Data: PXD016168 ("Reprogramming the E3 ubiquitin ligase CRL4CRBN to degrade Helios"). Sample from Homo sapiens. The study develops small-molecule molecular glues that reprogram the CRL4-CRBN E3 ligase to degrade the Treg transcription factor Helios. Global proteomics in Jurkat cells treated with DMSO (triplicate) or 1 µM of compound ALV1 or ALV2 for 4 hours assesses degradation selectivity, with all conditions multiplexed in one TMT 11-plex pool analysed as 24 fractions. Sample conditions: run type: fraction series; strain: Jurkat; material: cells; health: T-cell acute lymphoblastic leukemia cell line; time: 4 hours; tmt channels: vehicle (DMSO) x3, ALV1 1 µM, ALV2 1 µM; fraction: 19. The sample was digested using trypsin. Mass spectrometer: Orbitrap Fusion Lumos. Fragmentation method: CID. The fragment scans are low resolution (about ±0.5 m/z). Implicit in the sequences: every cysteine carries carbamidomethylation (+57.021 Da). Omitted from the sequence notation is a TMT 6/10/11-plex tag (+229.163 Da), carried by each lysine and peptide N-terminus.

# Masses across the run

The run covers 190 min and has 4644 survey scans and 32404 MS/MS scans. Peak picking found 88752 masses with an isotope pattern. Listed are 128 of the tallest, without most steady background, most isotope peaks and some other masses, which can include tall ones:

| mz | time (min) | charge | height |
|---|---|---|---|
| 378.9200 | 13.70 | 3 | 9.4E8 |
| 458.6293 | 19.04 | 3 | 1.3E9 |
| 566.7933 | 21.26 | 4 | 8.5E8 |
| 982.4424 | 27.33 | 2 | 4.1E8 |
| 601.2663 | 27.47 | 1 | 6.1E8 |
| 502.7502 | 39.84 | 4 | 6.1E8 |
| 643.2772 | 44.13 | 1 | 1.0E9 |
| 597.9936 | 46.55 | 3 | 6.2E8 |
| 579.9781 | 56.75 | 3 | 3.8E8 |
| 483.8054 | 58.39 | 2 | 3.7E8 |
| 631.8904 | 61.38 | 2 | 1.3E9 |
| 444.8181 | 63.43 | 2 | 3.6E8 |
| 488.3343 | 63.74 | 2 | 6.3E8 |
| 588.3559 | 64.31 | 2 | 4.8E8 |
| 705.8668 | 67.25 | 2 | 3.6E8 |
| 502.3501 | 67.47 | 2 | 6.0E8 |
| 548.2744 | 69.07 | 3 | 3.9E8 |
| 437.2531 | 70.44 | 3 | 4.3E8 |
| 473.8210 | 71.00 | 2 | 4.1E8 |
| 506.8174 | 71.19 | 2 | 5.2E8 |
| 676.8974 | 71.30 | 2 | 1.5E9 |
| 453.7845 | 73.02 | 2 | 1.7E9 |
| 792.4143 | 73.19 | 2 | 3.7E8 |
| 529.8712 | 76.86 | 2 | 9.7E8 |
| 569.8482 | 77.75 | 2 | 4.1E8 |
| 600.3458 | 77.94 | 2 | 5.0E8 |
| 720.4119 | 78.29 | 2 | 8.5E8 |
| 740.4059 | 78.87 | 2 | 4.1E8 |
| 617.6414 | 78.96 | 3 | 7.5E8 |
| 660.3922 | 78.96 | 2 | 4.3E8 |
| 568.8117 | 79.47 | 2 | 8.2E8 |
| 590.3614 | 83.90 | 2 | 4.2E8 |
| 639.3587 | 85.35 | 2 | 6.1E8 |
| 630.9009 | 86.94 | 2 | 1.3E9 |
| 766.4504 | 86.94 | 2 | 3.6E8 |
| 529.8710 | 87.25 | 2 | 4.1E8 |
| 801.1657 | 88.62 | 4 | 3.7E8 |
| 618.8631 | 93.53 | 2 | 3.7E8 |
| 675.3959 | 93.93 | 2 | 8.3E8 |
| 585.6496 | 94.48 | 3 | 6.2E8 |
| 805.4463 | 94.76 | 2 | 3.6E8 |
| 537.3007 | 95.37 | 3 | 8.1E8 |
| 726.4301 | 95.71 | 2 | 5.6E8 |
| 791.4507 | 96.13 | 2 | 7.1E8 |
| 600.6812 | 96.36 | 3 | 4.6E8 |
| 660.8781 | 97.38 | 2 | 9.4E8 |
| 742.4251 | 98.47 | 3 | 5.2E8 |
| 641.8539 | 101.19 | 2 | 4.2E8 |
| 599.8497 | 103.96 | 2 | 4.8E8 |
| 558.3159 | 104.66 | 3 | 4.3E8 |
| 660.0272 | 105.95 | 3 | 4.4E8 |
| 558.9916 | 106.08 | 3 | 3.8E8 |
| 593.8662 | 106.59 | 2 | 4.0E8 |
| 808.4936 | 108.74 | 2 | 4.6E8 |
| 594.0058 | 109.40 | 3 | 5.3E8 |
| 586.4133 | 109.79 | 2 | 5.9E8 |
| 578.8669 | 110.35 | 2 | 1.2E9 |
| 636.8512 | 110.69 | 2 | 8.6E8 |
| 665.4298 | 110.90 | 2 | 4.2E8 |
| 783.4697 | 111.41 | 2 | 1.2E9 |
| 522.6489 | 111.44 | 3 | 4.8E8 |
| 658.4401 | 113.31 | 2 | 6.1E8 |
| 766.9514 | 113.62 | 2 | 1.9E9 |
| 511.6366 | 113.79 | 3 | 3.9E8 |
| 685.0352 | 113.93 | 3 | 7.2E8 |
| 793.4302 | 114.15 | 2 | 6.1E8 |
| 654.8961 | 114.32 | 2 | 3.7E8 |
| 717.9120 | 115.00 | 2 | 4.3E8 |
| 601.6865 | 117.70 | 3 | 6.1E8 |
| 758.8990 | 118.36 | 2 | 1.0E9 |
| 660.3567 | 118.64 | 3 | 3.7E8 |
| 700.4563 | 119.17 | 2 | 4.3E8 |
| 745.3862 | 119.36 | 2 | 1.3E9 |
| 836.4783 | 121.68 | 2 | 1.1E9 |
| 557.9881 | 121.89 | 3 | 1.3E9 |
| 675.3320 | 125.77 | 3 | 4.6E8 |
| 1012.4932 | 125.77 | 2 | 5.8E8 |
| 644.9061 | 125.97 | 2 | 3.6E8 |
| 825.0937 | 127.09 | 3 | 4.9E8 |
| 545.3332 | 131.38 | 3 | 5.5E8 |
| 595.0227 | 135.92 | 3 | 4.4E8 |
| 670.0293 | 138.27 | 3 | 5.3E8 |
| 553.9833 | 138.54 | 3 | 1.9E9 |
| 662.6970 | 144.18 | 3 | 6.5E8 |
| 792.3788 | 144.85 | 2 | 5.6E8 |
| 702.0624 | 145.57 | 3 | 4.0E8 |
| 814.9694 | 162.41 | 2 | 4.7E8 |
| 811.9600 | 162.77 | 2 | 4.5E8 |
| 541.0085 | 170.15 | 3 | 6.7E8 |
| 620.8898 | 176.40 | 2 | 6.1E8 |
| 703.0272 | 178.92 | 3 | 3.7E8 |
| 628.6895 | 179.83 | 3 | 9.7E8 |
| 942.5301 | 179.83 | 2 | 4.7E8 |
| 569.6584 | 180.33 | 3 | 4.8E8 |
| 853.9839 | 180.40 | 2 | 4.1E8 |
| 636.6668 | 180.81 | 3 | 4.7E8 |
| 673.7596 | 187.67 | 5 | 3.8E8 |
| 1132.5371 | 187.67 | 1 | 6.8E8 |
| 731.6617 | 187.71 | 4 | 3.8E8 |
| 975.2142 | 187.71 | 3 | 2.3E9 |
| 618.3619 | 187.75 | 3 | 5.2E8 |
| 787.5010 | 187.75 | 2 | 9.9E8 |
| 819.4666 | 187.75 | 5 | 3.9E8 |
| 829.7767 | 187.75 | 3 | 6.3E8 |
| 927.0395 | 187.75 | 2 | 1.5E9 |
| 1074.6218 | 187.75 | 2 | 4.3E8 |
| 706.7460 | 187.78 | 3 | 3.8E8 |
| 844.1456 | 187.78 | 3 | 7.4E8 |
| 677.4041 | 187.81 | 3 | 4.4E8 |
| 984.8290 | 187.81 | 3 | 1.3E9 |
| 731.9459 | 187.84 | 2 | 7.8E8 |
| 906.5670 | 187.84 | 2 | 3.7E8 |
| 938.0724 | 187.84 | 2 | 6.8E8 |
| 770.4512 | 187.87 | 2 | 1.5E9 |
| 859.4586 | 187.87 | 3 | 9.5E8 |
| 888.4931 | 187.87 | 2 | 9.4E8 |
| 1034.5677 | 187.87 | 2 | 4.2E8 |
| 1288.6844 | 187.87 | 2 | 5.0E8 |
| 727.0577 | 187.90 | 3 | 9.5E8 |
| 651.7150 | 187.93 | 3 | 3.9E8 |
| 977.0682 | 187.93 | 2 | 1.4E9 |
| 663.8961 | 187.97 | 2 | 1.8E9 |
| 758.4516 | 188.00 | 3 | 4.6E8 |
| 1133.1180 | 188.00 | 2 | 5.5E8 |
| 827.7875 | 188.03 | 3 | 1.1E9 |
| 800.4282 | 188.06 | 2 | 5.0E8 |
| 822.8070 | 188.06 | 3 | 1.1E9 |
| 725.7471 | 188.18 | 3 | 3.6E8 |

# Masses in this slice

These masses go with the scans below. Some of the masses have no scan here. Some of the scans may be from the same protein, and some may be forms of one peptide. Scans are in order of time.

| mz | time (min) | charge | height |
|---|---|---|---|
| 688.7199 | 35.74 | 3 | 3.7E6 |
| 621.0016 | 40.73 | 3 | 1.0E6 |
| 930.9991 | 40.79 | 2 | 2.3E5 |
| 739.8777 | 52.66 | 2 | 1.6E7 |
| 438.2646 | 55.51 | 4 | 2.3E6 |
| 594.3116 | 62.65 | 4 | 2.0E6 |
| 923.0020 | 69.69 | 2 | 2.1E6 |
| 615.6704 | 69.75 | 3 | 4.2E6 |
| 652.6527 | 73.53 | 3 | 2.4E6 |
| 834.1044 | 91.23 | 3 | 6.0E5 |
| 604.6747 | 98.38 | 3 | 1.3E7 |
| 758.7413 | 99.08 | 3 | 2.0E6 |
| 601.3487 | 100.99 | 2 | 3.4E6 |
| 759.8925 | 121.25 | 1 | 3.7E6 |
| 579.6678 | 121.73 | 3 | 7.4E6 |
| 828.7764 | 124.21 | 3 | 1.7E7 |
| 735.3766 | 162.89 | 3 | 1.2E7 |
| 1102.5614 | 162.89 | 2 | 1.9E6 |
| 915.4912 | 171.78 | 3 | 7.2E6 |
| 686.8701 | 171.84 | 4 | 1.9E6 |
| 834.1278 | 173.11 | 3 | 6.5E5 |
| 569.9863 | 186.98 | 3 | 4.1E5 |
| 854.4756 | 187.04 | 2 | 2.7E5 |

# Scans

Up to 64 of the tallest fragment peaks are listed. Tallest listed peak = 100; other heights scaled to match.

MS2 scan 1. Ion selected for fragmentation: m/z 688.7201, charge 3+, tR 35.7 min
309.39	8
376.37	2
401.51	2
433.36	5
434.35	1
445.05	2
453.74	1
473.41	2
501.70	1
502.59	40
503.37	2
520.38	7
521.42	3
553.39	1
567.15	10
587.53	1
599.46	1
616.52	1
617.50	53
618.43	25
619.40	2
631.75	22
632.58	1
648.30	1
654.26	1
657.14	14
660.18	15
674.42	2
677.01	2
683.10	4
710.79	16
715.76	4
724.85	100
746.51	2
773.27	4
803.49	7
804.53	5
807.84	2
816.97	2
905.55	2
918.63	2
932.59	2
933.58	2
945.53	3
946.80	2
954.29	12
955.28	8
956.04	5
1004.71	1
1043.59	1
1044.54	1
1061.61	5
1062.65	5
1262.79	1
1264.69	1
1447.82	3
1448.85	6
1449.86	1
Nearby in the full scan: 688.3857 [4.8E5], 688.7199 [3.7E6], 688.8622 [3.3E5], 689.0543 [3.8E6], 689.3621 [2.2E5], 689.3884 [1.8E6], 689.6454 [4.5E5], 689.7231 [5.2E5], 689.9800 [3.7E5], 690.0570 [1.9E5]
Peak identities: y1 +K at 376.37, y2 +G at 433.36, y3 +S at 520.38, y4 +P at 617.50, y4²⁺ at 309.39, y6 +GE at 803.49, y8 +EE at 1061.61, b3²⁺ +KLT at 401.51, b5²⁺ +SD at 502.59, b6²⁺ +E at 567.15, b7²⁺ +E at 631.75, b8²⁺ +G at 660.18, b9 +E at 1447.82, b9²⁺ at 724.85, b10²⁺ +P at 773.27, y2 13C at 434.35, y3 13C at 521.42, y4 13C at 618.43, y6 13C at 804.53
Potential peptides: {"KLTSDEEGEPSGK": "firm, 99%"}
Source protein: RNA polymerase-associated protein LEO1 (LEO1, Q8WVC0)

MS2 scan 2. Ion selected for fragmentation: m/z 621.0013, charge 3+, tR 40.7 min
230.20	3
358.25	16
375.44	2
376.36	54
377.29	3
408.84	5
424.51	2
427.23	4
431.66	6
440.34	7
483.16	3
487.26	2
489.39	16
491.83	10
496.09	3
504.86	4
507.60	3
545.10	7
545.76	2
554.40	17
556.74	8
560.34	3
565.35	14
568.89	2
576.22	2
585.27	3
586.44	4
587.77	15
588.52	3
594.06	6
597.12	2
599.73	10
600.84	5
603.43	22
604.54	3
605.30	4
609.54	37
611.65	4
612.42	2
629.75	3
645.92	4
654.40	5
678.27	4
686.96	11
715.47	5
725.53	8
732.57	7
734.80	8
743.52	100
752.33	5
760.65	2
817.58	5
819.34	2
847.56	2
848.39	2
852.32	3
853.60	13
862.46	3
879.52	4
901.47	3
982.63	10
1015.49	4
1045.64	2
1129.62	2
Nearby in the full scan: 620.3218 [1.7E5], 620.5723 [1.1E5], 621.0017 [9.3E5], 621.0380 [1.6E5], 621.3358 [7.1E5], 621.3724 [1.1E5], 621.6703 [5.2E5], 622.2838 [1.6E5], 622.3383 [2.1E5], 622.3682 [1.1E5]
Peak identities: y1 +K at 376.36, y2 +L at 489.39, y3 +N at 603.43, y4 +E at 732.57, y5 +M[+15.9949] at 879.52, y5²⁺ at 440.34, y6²⁺ +E at 504.86, y7²⁺ +Q at 568.89, y9²⁺ +GN at 654.40, b3 +QPV at 554.40, b5 +GN at 725.53, b6 +Q at 853.60, b7 +E at 982.63, b7²⁺ at 491.83, b8 +M[+15.9949] at 1129.62, b8²⁺ at 565.35, b10²⁺ +EN at 686.96, b11²⁺ +L at 743.52, y3-NH3 at 586.44, y4-NH3 at 715.47, b1 or y1-H2O at 358.25, y1 13C at 377.29, y3 13C at 604.54
Potential peptides: {"QPVGNQEM[+15.9949]ENLK": "firm, 99%"}
Source protein: Golgin subfamily A member 3 (GOLGA3, Q08378)

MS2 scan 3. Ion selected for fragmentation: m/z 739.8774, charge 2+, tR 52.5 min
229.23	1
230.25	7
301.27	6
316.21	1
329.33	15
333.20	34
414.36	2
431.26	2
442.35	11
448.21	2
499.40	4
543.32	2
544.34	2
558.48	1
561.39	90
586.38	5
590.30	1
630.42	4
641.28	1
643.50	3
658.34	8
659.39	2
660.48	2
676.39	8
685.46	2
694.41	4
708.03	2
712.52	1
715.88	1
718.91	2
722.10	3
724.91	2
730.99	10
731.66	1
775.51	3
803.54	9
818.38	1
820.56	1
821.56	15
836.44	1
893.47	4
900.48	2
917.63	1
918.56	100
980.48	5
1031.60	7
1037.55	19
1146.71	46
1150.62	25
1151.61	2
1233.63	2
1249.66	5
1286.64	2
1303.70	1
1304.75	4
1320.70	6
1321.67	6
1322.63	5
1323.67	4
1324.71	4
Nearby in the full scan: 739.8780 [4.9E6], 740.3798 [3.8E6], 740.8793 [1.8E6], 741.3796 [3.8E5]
Peak identities: -
Potential peptides: none found

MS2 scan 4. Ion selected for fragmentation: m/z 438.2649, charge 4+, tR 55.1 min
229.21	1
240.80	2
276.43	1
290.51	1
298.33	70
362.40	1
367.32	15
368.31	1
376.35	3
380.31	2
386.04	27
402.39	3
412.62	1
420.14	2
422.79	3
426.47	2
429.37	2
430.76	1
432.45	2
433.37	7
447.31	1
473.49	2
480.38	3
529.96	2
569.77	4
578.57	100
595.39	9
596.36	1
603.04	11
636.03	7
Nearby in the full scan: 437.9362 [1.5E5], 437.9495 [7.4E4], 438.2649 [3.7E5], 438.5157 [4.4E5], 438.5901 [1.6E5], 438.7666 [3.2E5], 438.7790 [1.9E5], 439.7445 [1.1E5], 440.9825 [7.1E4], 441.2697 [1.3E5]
Peak identities: y1 +K at 376.35, y2 +G at 433.37, y7²⁺ at 529.96, y8²⁺ +P at 578.57, y8³⁺ at 386.04, y9²⁺ +D at 636.03, b1 +H at 367.32, b2 +L at 480.38, b2²⁺ at 240.80, b3 +D at 595.39, b3²⁺ at 298.33, b8²⁺ at 603.04, b1 13C at 368.31, b3 13C at 596.36
Potential peptides: {"HLDPIRENLGK": "firm, 99%"}
Source protein: Receptor-interacting serine/threonine-protein kinase 1 (RIPK1, Q13546)

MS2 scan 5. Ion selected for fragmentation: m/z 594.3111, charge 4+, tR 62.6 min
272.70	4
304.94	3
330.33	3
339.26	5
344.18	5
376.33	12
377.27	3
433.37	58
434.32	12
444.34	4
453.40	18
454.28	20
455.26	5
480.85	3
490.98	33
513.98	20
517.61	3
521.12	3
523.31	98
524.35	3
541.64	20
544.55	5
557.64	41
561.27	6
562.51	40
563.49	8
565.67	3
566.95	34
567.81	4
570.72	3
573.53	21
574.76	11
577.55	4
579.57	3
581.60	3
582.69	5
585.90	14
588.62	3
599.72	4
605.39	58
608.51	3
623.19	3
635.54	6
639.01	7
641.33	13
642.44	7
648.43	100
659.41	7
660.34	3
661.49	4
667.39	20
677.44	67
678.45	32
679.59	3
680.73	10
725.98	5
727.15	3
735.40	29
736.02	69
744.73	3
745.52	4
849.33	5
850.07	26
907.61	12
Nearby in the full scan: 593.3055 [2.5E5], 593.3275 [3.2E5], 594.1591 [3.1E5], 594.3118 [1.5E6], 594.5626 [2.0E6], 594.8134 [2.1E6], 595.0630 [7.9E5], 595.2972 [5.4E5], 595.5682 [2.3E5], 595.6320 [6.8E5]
Peak identities: y1 +K at 376.33, y2 +G at 433.37, y3 +E at 562.51, y4 +D at 677.44, y6²⁺ +PM at 453.40, y13³⁺ at 557.64, y16³⁺ +PGP at 641.33, b2 +SH at 454.28, b4 +PG at 608.51, b9²⁺ at 577.55, b12²⁺ +SDN at 735.40, b12³⁺ at 490.98, b14³⁺ +PM at 566.95, b15³⁺ +D at 605.39, b16³⁺ +E at 648.43, b17³⁺ +G at 667.39, a3 or b13³⁺ at 523.31, y1 13C at 377.27, y2 13C at 434.32, b2 13C at 455.26, y3 13C at 563.49
Potential peptides: {"SHPGPVVHISDNPMDEGK": "firm, 99%"}
Source protein: Syntaxin-binding protein 5 (STXBP5, Q5T5C0)

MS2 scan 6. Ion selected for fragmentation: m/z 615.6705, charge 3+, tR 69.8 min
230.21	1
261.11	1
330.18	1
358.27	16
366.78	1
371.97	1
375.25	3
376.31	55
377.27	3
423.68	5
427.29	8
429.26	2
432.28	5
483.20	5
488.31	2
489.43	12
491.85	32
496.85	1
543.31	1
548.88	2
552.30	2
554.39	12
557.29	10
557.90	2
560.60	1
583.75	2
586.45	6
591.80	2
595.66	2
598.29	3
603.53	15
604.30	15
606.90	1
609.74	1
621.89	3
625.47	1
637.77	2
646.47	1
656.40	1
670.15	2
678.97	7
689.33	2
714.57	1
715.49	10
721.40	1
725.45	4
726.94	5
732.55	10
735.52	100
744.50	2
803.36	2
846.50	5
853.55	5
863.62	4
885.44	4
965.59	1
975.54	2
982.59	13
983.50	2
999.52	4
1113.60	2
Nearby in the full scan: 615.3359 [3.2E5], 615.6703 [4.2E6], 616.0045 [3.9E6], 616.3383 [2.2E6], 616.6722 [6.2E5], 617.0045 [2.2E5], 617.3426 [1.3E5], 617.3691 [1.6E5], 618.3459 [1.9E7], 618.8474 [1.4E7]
Compared with scan 2, this peptide measures about 15.99 Da lighter. The peaks in common include that scan's b5, b6, b7, b7²⁺, y1, y2, y3 and y4. Moved by the same mass, divided by the ion's charge: that scan's b8 to 1113.60, b8²⁺ to 557.29, b10²⁺ to 678.97, b11²⁺ to 735.52, y5 to 863.62.
Peak identities: y1 +K at 376.31, y2 +L at 489.43, y3 +N at 603.53, y4 +E at 732.55, y5 +M at 863.62, y5²⁺ at 432.28, y11²⁺ at 744.50, b1 +Q at 358.27, b3 +PV at 554.39, b5 +GN at 725.45, b6 +Q at 853.55, b7 +E at 982.59, b7²⁺ at 491.85, b8 +M at 1113.60, b8²⁺ at 557.29, b9²⁺ +E at 621.89, b10²⁺ +N at 678.97, b11²⁺ +L at 735.52, y3-NH3 at 586.45, y4-NH3 at 715.49, y5-NH3 at 846.50, b6²⁺ or a2 at 427.29, y1 13C at 377.27, b7 13C at 983.50
Potential peptides: {"QPVGNQEMENLK": "firm, 99%"}
Source protein: Golgin subfamily A member 3 (GOLGA3, Q08378)

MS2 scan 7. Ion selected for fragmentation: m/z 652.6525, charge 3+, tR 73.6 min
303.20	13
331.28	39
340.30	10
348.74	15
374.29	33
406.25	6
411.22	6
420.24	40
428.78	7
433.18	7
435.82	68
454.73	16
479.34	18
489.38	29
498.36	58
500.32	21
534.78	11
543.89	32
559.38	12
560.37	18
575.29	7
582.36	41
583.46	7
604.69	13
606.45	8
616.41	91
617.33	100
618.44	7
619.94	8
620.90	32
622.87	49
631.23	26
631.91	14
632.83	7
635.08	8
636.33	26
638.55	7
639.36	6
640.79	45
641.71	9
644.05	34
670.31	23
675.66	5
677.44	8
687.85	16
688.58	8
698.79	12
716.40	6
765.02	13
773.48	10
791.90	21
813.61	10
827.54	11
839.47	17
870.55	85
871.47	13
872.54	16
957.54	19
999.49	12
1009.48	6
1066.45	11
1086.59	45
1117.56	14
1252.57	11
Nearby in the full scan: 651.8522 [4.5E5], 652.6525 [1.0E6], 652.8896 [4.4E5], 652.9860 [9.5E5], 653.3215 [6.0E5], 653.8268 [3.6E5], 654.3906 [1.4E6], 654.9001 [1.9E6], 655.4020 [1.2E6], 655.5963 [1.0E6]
Peak identities: y2 +QR at 303.20, y3 +A at 374.29, y4 +W at 560.37, y5 +G at 617.33, y7 +GV at 773.48, y8 +P at 870.55, y8²⁺ at 435.82, y9 +S at 957.54, y9²⁺ at 479.34, y10 +C at 1117.56, y10²⁺ at 559.38, y12²⁺ +PC at 687.85, y14²⁺ +PG at 765.02, y15²⁺ +P at 813.61, b1 +T at 331.28, b4 +PPG at 582.36, b5²⁺ +P at 340.30, b6 +C at 839.47, b6²⁺ at 420.24, b7 +C at 999.49, b7²⁺ at 500.32, b8 +S at 1086.59, b8²⁺ at 543.89, b10²⁺ +PG at 620.90, b11²⁺ +V at 670.31, b12²⁺ +G at 698.79, b13²⁺ +W at 791.90, b14²⁺ +A at 827.54, b8-H2O²⁺ at 534.78, y5 13C at 618.44, y8 13C at 871.47
Potential peptides: {"TPPGPCCSPGVGWAQR": "firm, 99%"}
Source protein: Cytoplasmic tRNA 2-thiolation protein 2 (CTU2, Q2VPK5)

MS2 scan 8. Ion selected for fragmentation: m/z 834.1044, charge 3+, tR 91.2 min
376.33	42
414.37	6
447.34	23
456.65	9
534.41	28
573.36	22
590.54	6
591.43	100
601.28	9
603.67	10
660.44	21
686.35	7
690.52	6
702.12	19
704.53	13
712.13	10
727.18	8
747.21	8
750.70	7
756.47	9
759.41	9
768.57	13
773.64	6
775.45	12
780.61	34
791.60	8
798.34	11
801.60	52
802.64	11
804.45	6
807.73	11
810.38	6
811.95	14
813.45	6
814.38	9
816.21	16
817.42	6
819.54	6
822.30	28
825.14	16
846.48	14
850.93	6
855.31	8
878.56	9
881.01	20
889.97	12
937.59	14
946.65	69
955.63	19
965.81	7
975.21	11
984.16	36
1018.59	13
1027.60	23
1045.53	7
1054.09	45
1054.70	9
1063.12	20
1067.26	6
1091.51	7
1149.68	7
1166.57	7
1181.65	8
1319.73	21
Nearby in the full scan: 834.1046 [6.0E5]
Peak identities: y1 +K at 376.33, y2 +A at 447.34, y3 +S at 534.41, y4 +G at 591.43, y5 +L at 704.53, y6 +S at 791.60, y7 +S at 878.56, y10 +SES at 1181.65, b2 +AL at 414.37, b6 at 801.60, b9 +SNM[+15.9949] at 1149.68, b11 +GL at 1319.73, b11²⁺ at 660.44, b13²⁺ +SE at 768.57, b14²⁺ +S at 811.95, b17²⁺ +SSL at 955.63, b18²⁺ +G at 984.16, b19²⁺ +S at 1027.60, b20²⁺ +A at 1063.12, y4-H2O at 573.36, b13-H2O²⁺ at 759.41, b15-H2O²⁺ at 846.48, b16-H2O²⁺ at 889.97, b17-H2O²⁺ at 946.65, b18-H2O²⁺ at 975.21, b19-H2O²⁺ at 1018.59, b20-H2O²⁺ at 1054.09, b6 13C at 802.64
Potential peptides: {"ALSNSVSNM[+15.9949]GLSESSSLGSAK": "firm, 99%"}
Source protein: Forkhead box protein O3 (FOXO3, O43524)

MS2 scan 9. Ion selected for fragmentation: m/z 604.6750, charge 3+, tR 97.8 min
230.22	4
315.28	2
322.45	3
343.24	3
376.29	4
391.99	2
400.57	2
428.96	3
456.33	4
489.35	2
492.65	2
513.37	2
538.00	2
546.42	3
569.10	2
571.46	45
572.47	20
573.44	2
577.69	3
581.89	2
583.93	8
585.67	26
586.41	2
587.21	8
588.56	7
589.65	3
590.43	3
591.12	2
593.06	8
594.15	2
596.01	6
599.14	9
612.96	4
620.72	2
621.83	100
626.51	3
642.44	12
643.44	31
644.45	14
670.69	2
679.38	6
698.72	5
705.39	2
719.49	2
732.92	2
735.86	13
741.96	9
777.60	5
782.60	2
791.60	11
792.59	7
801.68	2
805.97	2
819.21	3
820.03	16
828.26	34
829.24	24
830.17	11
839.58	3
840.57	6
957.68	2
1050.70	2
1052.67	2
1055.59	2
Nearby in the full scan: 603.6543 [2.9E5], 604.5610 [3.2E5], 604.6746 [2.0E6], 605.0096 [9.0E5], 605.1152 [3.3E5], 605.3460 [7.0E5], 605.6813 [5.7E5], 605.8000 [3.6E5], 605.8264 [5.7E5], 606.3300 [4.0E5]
Peak identities: y5 at 489.35, y6 +G at 546.42, y7 +P at 643.44, y7²⁺ at 322.45, y9²⁺ +GR at 428.96, y14²⁺ at 735.86, b1 +L at 343.24, b2 +L at 456.33, b3 +D at 571.46, b4 +A at 642.44, b5 +W at 828.26, a1 at 315.28, b8²⁺ or y11²⁺ at 585.67, parent-H2O³⁺ at 599.14, b3 13C at 572.47, y7 13C at 644.45
Potential peptides: {"LLDAWQGRPGASVGR": "firm, 99%"}
Source protein: Myeloid differentiation primary response protein MyD88 (MYD88, Q99836)

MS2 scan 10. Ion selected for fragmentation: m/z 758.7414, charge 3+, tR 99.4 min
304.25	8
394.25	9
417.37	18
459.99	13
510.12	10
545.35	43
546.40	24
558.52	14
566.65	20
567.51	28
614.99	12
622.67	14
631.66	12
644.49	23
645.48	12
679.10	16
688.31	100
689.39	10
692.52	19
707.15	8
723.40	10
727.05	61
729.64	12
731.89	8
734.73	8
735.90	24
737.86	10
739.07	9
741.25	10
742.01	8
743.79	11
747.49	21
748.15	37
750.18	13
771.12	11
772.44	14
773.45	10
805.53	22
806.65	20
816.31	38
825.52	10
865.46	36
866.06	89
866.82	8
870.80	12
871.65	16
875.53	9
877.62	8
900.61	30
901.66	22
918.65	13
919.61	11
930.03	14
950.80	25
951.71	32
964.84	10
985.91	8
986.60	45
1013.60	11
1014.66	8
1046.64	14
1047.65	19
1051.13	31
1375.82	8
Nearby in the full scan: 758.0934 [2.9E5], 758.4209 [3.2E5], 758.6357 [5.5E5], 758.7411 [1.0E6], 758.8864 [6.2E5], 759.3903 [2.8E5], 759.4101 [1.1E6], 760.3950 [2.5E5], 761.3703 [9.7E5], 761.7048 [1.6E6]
Peak identities: y2 +ER at 304.25, y3 +L at 417.37, y4 +Q at 545.35, y5 +V at 644.49, y6 +Q at 772.44, y7 +Q at 900.61, y8 +L at 1013.60, y10²⁺ +SQ at 614.99, y13²⁺ +ALQ at 771.12, b5 at 805.53, b6 +L at 918.65, b7 +Q at 1046.64, b8²⁺ +S at 567.51, b9²⁺ +Q at 631.66, b10²⁺ +L at 688.31, b12²⁺ +QQ at 816.31, b13²⁺ +V at 865.46, b15²⁺ +QL at 985.91, b8-H2O²⁺ at 558.52, b9-H2O²⁺ at 622.67, y11²⁺ or b10-H2O²⁺ at 679.10, y5 13C at 645.48, y7 13C at 901.66, y8 13C at 1014.66
Potential peptides: {"QQM[+15.9949]TALQSQLQQVQLER": "firm, 99%"}
Source protein: Golgin subfamily A member 3 (GOLGA3, Q08378)

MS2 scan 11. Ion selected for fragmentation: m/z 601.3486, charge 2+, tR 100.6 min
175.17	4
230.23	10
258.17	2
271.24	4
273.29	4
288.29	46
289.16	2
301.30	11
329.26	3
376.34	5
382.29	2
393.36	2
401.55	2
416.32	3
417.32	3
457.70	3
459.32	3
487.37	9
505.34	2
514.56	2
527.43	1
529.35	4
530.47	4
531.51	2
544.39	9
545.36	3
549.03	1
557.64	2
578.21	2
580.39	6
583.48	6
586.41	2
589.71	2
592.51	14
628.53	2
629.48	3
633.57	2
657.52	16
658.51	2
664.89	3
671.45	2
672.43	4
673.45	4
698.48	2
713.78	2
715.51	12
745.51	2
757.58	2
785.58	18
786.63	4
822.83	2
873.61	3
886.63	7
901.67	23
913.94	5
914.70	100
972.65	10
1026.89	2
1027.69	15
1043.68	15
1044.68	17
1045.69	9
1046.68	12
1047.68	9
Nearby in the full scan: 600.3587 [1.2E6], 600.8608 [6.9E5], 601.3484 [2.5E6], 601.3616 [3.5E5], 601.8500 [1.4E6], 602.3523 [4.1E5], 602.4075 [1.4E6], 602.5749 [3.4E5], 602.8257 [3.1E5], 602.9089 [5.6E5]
Peak identities: y1 +R at 175.17, y2 +I at 288.29, y3 +E at 417.32, y6 +GLQ at 715.51, y7 +W at 901.67, b1 +A at 301.30, b2 +W at 487.37, b3 +G at 544.39, b4 +L at 657.52, b5 +Q at 785.58, b6 +E at 914.70, b7 +I at 1027.69, y2-NH3 at 271.24, a2 at 459.32, a4 at 629.48, a6 at 886.63, parent-H2O²⁺ at 592.51, b5 13C at 786.63
Potential peptides: {"AWGLQEIR": "firm, 99%"}
Source protein: Cytoplasmic tRNA 2-thiolation protein 2 (CTU2, Q2VPK5)

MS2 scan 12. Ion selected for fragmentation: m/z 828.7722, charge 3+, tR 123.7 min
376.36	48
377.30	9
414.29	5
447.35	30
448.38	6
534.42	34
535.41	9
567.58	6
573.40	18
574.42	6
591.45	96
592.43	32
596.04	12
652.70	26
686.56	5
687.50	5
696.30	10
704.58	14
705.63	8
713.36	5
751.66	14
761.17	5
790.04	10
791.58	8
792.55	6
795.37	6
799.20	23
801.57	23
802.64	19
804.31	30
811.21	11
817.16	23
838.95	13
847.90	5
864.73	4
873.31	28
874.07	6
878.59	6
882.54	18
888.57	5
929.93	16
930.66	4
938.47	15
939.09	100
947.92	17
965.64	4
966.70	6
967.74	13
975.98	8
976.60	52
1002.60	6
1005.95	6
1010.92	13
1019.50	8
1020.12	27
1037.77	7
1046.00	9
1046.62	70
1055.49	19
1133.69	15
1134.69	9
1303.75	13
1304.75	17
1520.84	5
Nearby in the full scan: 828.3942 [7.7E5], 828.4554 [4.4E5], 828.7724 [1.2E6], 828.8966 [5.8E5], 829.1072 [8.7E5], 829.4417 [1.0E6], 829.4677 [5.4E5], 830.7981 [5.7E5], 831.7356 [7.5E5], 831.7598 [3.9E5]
Against scan 8, the neutral mass is about 16.00 Da lighter. Recurring here: scan 8's b6, y1, y2, y3, y4, y5, y6 and y7. Shifted by that mass, divided by the ion's charge: scan 8's b9 to 1133.69, b11 to 1303.75, b11²⁺ to 652.70, b14²⁺ to 804.31, b17²⁺ to 947.92.
Peak identities: y1 +K at 376.36, y2 +A at 447.35, y3 +S at 534.42, y4 +G at 591.45, y5 +L at 704.58, y6 +S at 791.58, y7 +S at 878.59, y8 +S at 965.64, y14²⁺ at 799.20, b2 +AL at 414.29, b6 at 801.57, b7 +S at 888.57, b8 +N at 1002.60, b9 +M at 1133.69, b10²⁺ +G at 596.04, b11 +L at 1303.75, b11²⁺ at 652.70, b12²⁺ +S at 696.30, b14²⁺ +ES at 804.31, b17²⁺ +SSL at 947.92, b18²⁺ +G at 975.98, b19²⁺ +S at 1019.50, b20²⁺ +A at 1055.49, y4-H2O at 573.40, y5-H2O at 686.56, y14-H2O²⁺ at 790.04, b13-H2O²⁺ at 751.66, b17-H2O²⁺ at 938.47, b20-H2O²⁺ at 1046.00, y1 13C at 377.30, y2 13C at 448.38, y3 13C at 535.41, y4 13C at 592.43, y5 13C at 705.63, b9 13C at 1134.69
Potential peptides: {"ALSNSVSNMGLSESSSLGSAK": "firm, 99%"}
Source protein: Forkhead box protein O3 (FOXO3, O43524)

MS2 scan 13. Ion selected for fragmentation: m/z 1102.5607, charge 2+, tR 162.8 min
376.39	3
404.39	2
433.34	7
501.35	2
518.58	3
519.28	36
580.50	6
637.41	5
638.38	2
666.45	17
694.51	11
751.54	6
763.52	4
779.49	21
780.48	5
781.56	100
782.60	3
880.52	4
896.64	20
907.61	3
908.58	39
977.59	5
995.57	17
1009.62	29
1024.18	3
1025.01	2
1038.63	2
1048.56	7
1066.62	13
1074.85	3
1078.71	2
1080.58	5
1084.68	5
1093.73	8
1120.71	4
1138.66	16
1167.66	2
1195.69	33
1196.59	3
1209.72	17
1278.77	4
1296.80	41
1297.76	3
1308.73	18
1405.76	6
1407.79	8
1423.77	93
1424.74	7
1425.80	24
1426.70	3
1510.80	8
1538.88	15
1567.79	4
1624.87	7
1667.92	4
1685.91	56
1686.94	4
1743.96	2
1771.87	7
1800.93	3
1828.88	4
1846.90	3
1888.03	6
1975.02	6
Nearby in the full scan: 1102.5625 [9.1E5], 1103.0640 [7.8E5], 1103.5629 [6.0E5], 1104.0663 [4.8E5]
Peak identities: y2 +GK at 433.34, y3 +F at 580.50, y4 +G at 637.41, y5 +G at 694.51, y6 +S at 781.56, y7 +D at 896.64, y8 +L at 1009.62, y9 +E at 1138.66, y10 +A at 1209.72, y11 +S at 1296.80, y12 +E at 1425.80, y13 +L at 1538.88, y14 +F at 1685.91, y16 +SD at 1888.03, b2 +SS at 404.39, b3 +D at 519.28, b4 +F at 666.45, b5 +L at 779.49, b6 +E at 908.58, b7 +S at 995.57, b8 +A at 1066.62, b9 +E at 1195.69, b10 +L at 1308.73, b11 +D at 1423.77, b12 +S at 1510.80, b13 +G at 1567.79, b14 +G at 1624.87, b15 +F at 1771.87, b16 +G at 1828.88, y6-H2O at 763.52, y9-H2O at 1120.71, y11-H2O at 1278.77, y12-H2O at 1407.79, y14-H2O at 1667.92, b3-H2O at 501.35, b7-H2O at 977.59, b8-H2O at 1048.56, b11-H2O at 1405.76, a5 at 751.54, a6 at 880.52, a8 at 1038.63, a9 at 1167.66, a15 at 1743.96, parent-H2O²⁺ at 1093.73, b5 13C at 780.48, y6 13C at 782.60, b9 13C at 1196.59, y11 13C at 1297.76, b11 13C at 1424.74, y12 13C at 1426.70, y14 13C at 1686.94
Potential peptides: {"SSDFLESAELDSGGFGK": "firm, 99%"}
Source protein: Receptor-interacting serine/threonine-protein kinase 1 (RIPK1, Q13546)

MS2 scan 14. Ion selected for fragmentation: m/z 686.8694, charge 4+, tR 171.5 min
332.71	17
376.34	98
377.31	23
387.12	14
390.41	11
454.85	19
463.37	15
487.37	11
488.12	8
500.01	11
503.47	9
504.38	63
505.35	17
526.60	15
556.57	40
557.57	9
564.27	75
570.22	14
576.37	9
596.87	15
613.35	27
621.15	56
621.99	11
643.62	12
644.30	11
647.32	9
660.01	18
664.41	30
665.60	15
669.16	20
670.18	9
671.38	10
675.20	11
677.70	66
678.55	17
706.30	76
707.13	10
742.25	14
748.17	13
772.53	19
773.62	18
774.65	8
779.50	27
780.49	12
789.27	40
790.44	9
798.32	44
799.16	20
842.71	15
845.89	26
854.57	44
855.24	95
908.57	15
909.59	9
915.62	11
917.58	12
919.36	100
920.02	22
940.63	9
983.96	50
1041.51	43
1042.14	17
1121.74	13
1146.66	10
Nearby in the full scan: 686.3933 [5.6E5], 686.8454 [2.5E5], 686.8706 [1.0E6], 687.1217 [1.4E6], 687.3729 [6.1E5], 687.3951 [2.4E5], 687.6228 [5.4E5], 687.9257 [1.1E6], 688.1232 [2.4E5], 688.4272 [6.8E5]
Peak identities: y1 +K at 376.34, y2 +Q at 504.38, y3 +C at 664.41, y3²⁺ at 332.71, y4 +D at 779.50, y4²⁺ at 390.41, y5 +E at 908.57, y5²⁺ at 454.85, b4 at 671.38, b7²⁺ +DVL at 500.01, b9²⁺ +LE at 621.15, b10²⁺ +L at 677.70, b11²⁺ +G at 706.30, b13²⁺ +PS at 798.32, b14²⁺ +I at 854.57, b15²⁺ +E at 919.36, b16²⁺ +E at 983.96, b17²⁺ +D at 1041.51, y2-NH3 at 487.37, b8²⁺ or b3 at 556.57, y1 13C at 377.31, y2 13C at 505.35, y3 13C at 665.60, y4 13C at 780.49, y5 13C at 909.59
Potential peptides: {"LGRDDVLLELGPSIEEDCQK": "firm, 99%"}
Source protein: Myeloid differentiation primary response protein MyD88 (MYD88, Q99836)

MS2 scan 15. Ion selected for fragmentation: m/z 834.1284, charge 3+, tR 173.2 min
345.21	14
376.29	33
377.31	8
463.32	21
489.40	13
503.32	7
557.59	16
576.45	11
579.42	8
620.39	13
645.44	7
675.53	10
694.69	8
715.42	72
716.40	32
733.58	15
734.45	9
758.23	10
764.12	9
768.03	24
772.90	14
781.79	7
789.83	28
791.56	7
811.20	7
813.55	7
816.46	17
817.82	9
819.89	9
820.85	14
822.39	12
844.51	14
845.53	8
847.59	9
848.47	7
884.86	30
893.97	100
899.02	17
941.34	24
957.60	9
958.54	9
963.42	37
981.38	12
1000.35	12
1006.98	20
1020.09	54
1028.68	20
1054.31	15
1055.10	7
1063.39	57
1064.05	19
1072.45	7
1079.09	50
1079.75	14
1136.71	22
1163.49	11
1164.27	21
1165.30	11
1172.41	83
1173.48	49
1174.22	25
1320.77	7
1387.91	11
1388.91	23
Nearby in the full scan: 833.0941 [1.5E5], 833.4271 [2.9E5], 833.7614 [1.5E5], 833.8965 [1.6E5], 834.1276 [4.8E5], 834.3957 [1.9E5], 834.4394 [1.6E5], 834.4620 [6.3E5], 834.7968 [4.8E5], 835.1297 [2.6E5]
Peak identities: y1 +K at 376.29, y2 +L at 489.40, y3 +M at 620.39, y4 +L at 733.58, y5 +N at 847.59, y10 at 1387.91, y10²⁺ at 694.69, y11²⁺ +R at 772.90, y13²⁺ +EL at 893.97, y17²⁺ at 1079.09, b1 +D at 345.21, b3 +TG at 503.32, b5 +PD at 715.42, b6 +E at 844.51, b8²⁺ +LR at 557.59, b15²⁺ at 941.34, b16²⁺ +M at 1006.98, b17²⁺ +L at 1063.39, y6-NH3 at 958.54, b7 or y6-H2O at 957.60, y1 13C at 377.31, b5 13C at 716.40, y4 13C at 734.45, b6 13C at 845.53
Potential peptides: {"DTGPDELRPMLAQNLMLK": "firm, 99%"}
Source protein: WD repeat-containing protein 19 (WDR19, Q8NEZ3)

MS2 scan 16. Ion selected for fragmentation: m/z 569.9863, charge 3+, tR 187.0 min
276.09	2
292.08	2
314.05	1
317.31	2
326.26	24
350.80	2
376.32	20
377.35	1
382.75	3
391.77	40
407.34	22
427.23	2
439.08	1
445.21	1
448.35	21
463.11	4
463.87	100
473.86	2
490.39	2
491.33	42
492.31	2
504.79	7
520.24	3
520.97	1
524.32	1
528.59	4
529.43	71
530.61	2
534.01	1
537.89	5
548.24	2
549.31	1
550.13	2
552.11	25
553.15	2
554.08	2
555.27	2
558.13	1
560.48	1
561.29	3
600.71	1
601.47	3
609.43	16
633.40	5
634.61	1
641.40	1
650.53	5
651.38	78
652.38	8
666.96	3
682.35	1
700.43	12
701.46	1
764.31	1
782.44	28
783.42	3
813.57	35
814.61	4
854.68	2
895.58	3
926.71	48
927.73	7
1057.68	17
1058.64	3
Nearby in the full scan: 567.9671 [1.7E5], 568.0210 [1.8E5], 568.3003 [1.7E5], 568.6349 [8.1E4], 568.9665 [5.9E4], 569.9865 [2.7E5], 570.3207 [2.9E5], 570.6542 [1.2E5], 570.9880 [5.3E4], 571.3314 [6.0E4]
Peak identities: y1 +K at 376.32, y2 +N[+0.9840] at 491.33, y3 +C at 651.38, y3²⁺ at 326.26, y4 +M at 782.44, y4²⁺ at 391.77, y5 +L at 895.58, y5²⁺ at 448.35, y6²⁺ +L at 504.79, b3 +ELE at 601.47, b4 +V at 700.43, b5 +L at 813.57, b5²⁺ at 407.34, b6 +L at 926.71, b6²⁺ at 463.87, b7 +M at 1057.68, b7²⁺ at 529.43, b8²⁺ +C at 609.43, y3-H2O at 633.40, y1 13C at 377.35, y2 13C at 492.31, y3 13C at 652.38, b4 13C at 701.46, y4 13C at 783.42, b5 13C at 814.61, b6 13C at 927.73, b7 13C at 1058.64
Potential peptides: {"ELEVLLMCN[+0.9840]K": "firm, 99%"}
Source protein: Large ribosomal subunit protein eL32 (RPL32, P62910)

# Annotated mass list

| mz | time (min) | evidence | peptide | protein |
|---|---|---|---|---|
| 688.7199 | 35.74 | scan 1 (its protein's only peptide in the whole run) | KLTSDEEGEPSGK | LEO1 (rests on one peptide) |
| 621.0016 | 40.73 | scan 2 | QPVGNQEM[+15.9949]ENLK | GOLGA3 |
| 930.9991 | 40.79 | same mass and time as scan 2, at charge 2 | QPVGNQEM[+15.9949]ENLK | GOLGA3 |
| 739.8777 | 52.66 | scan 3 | unlabelled | - |
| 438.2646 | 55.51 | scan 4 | HLDPIRENLGK | RIPK1 |
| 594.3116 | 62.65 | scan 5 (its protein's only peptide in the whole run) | SHPGPVVHISDNPMDEGK | STXBP5 (rests on one peptide) |
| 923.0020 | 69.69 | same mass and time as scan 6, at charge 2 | QPVGNQEMENLK | GOLGA3 |
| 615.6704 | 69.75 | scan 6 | QPVGNQEMENLK | GOLGA3 |
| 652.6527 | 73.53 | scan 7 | TPPGPCCSPGVGWAQR | CTU2 |
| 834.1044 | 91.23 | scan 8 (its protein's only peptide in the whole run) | ALSNSVSNM[+15.9949]GLSESSSLGSAK | FOXO3 (rests on one peptide) |
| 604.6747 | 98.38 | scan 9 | LLDAWQGRPGASVGR | MYD88 |
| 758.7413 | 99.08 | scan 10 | QQM[+15.9949]TALQSQLQQVQLER | GOLGA3 |
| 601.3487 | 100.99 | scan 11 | AWGLQEIR | CTU2 |
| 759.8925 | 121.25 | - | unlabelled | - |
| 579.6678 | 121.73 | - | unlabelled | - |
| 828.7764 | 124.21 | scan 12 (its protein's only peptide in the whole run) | ALSNSVSNMGLSESSSLGSAK | FOXO3 (rests on one peptide) |
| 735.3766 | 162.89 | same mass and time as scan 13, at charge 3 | SSDFLESAELDSGGFGK | RIPK1 |
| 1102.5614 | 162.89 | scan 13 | SSDFLESAELDSGGFGK | RIPK1 |
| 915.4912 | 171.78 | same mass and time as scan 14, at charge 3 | LGRDDVLLELGPSIEEDCQK | MYD88 |
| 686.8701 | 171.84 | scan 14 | LGRDDVLLELGPSIEEDCQK | MYD88 |
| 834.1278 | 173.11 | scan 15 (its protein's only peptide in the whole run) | DTGPDELRPMLAQNLMLK | WDR19 (rests on one peptide) |
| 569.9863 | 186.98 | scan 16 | ELEVLLMCN[+0.9840]K | RPL32 |
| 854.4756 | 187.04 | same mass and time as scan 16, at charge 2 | ELEVLLMCN[+0.9840]K | RPL32 |

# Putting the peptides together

- Scans 2, 6 and 10: 2 peptides of Golgin subfamily A member 3 (GOLGA3, Q08378). These scans cover residues 538-554 and 1279-1290 of its 1498 residues.
- Scans 4 and 13: 2 peptides of Receptor-interacting serine/threonine-protein kinase 1 (RIPK1, Q13546). These scans cover residues 14-30 and 586-596 of its 671 residues.
- Scans 7 and 11: 2 peptides of Cytoplasmic tRNA 2-thiolation protein 2 (CTU2, Q2VPK5). These scans cover residues 428-443 and 494-501 of its 515 residues.
- Scans 9 and 14: 2 peptides of Myeloid differentiation primary response protein MyD88 (MYD88, Q99836). These scans cover residues 74-88 and 96-115 of its 296 residues.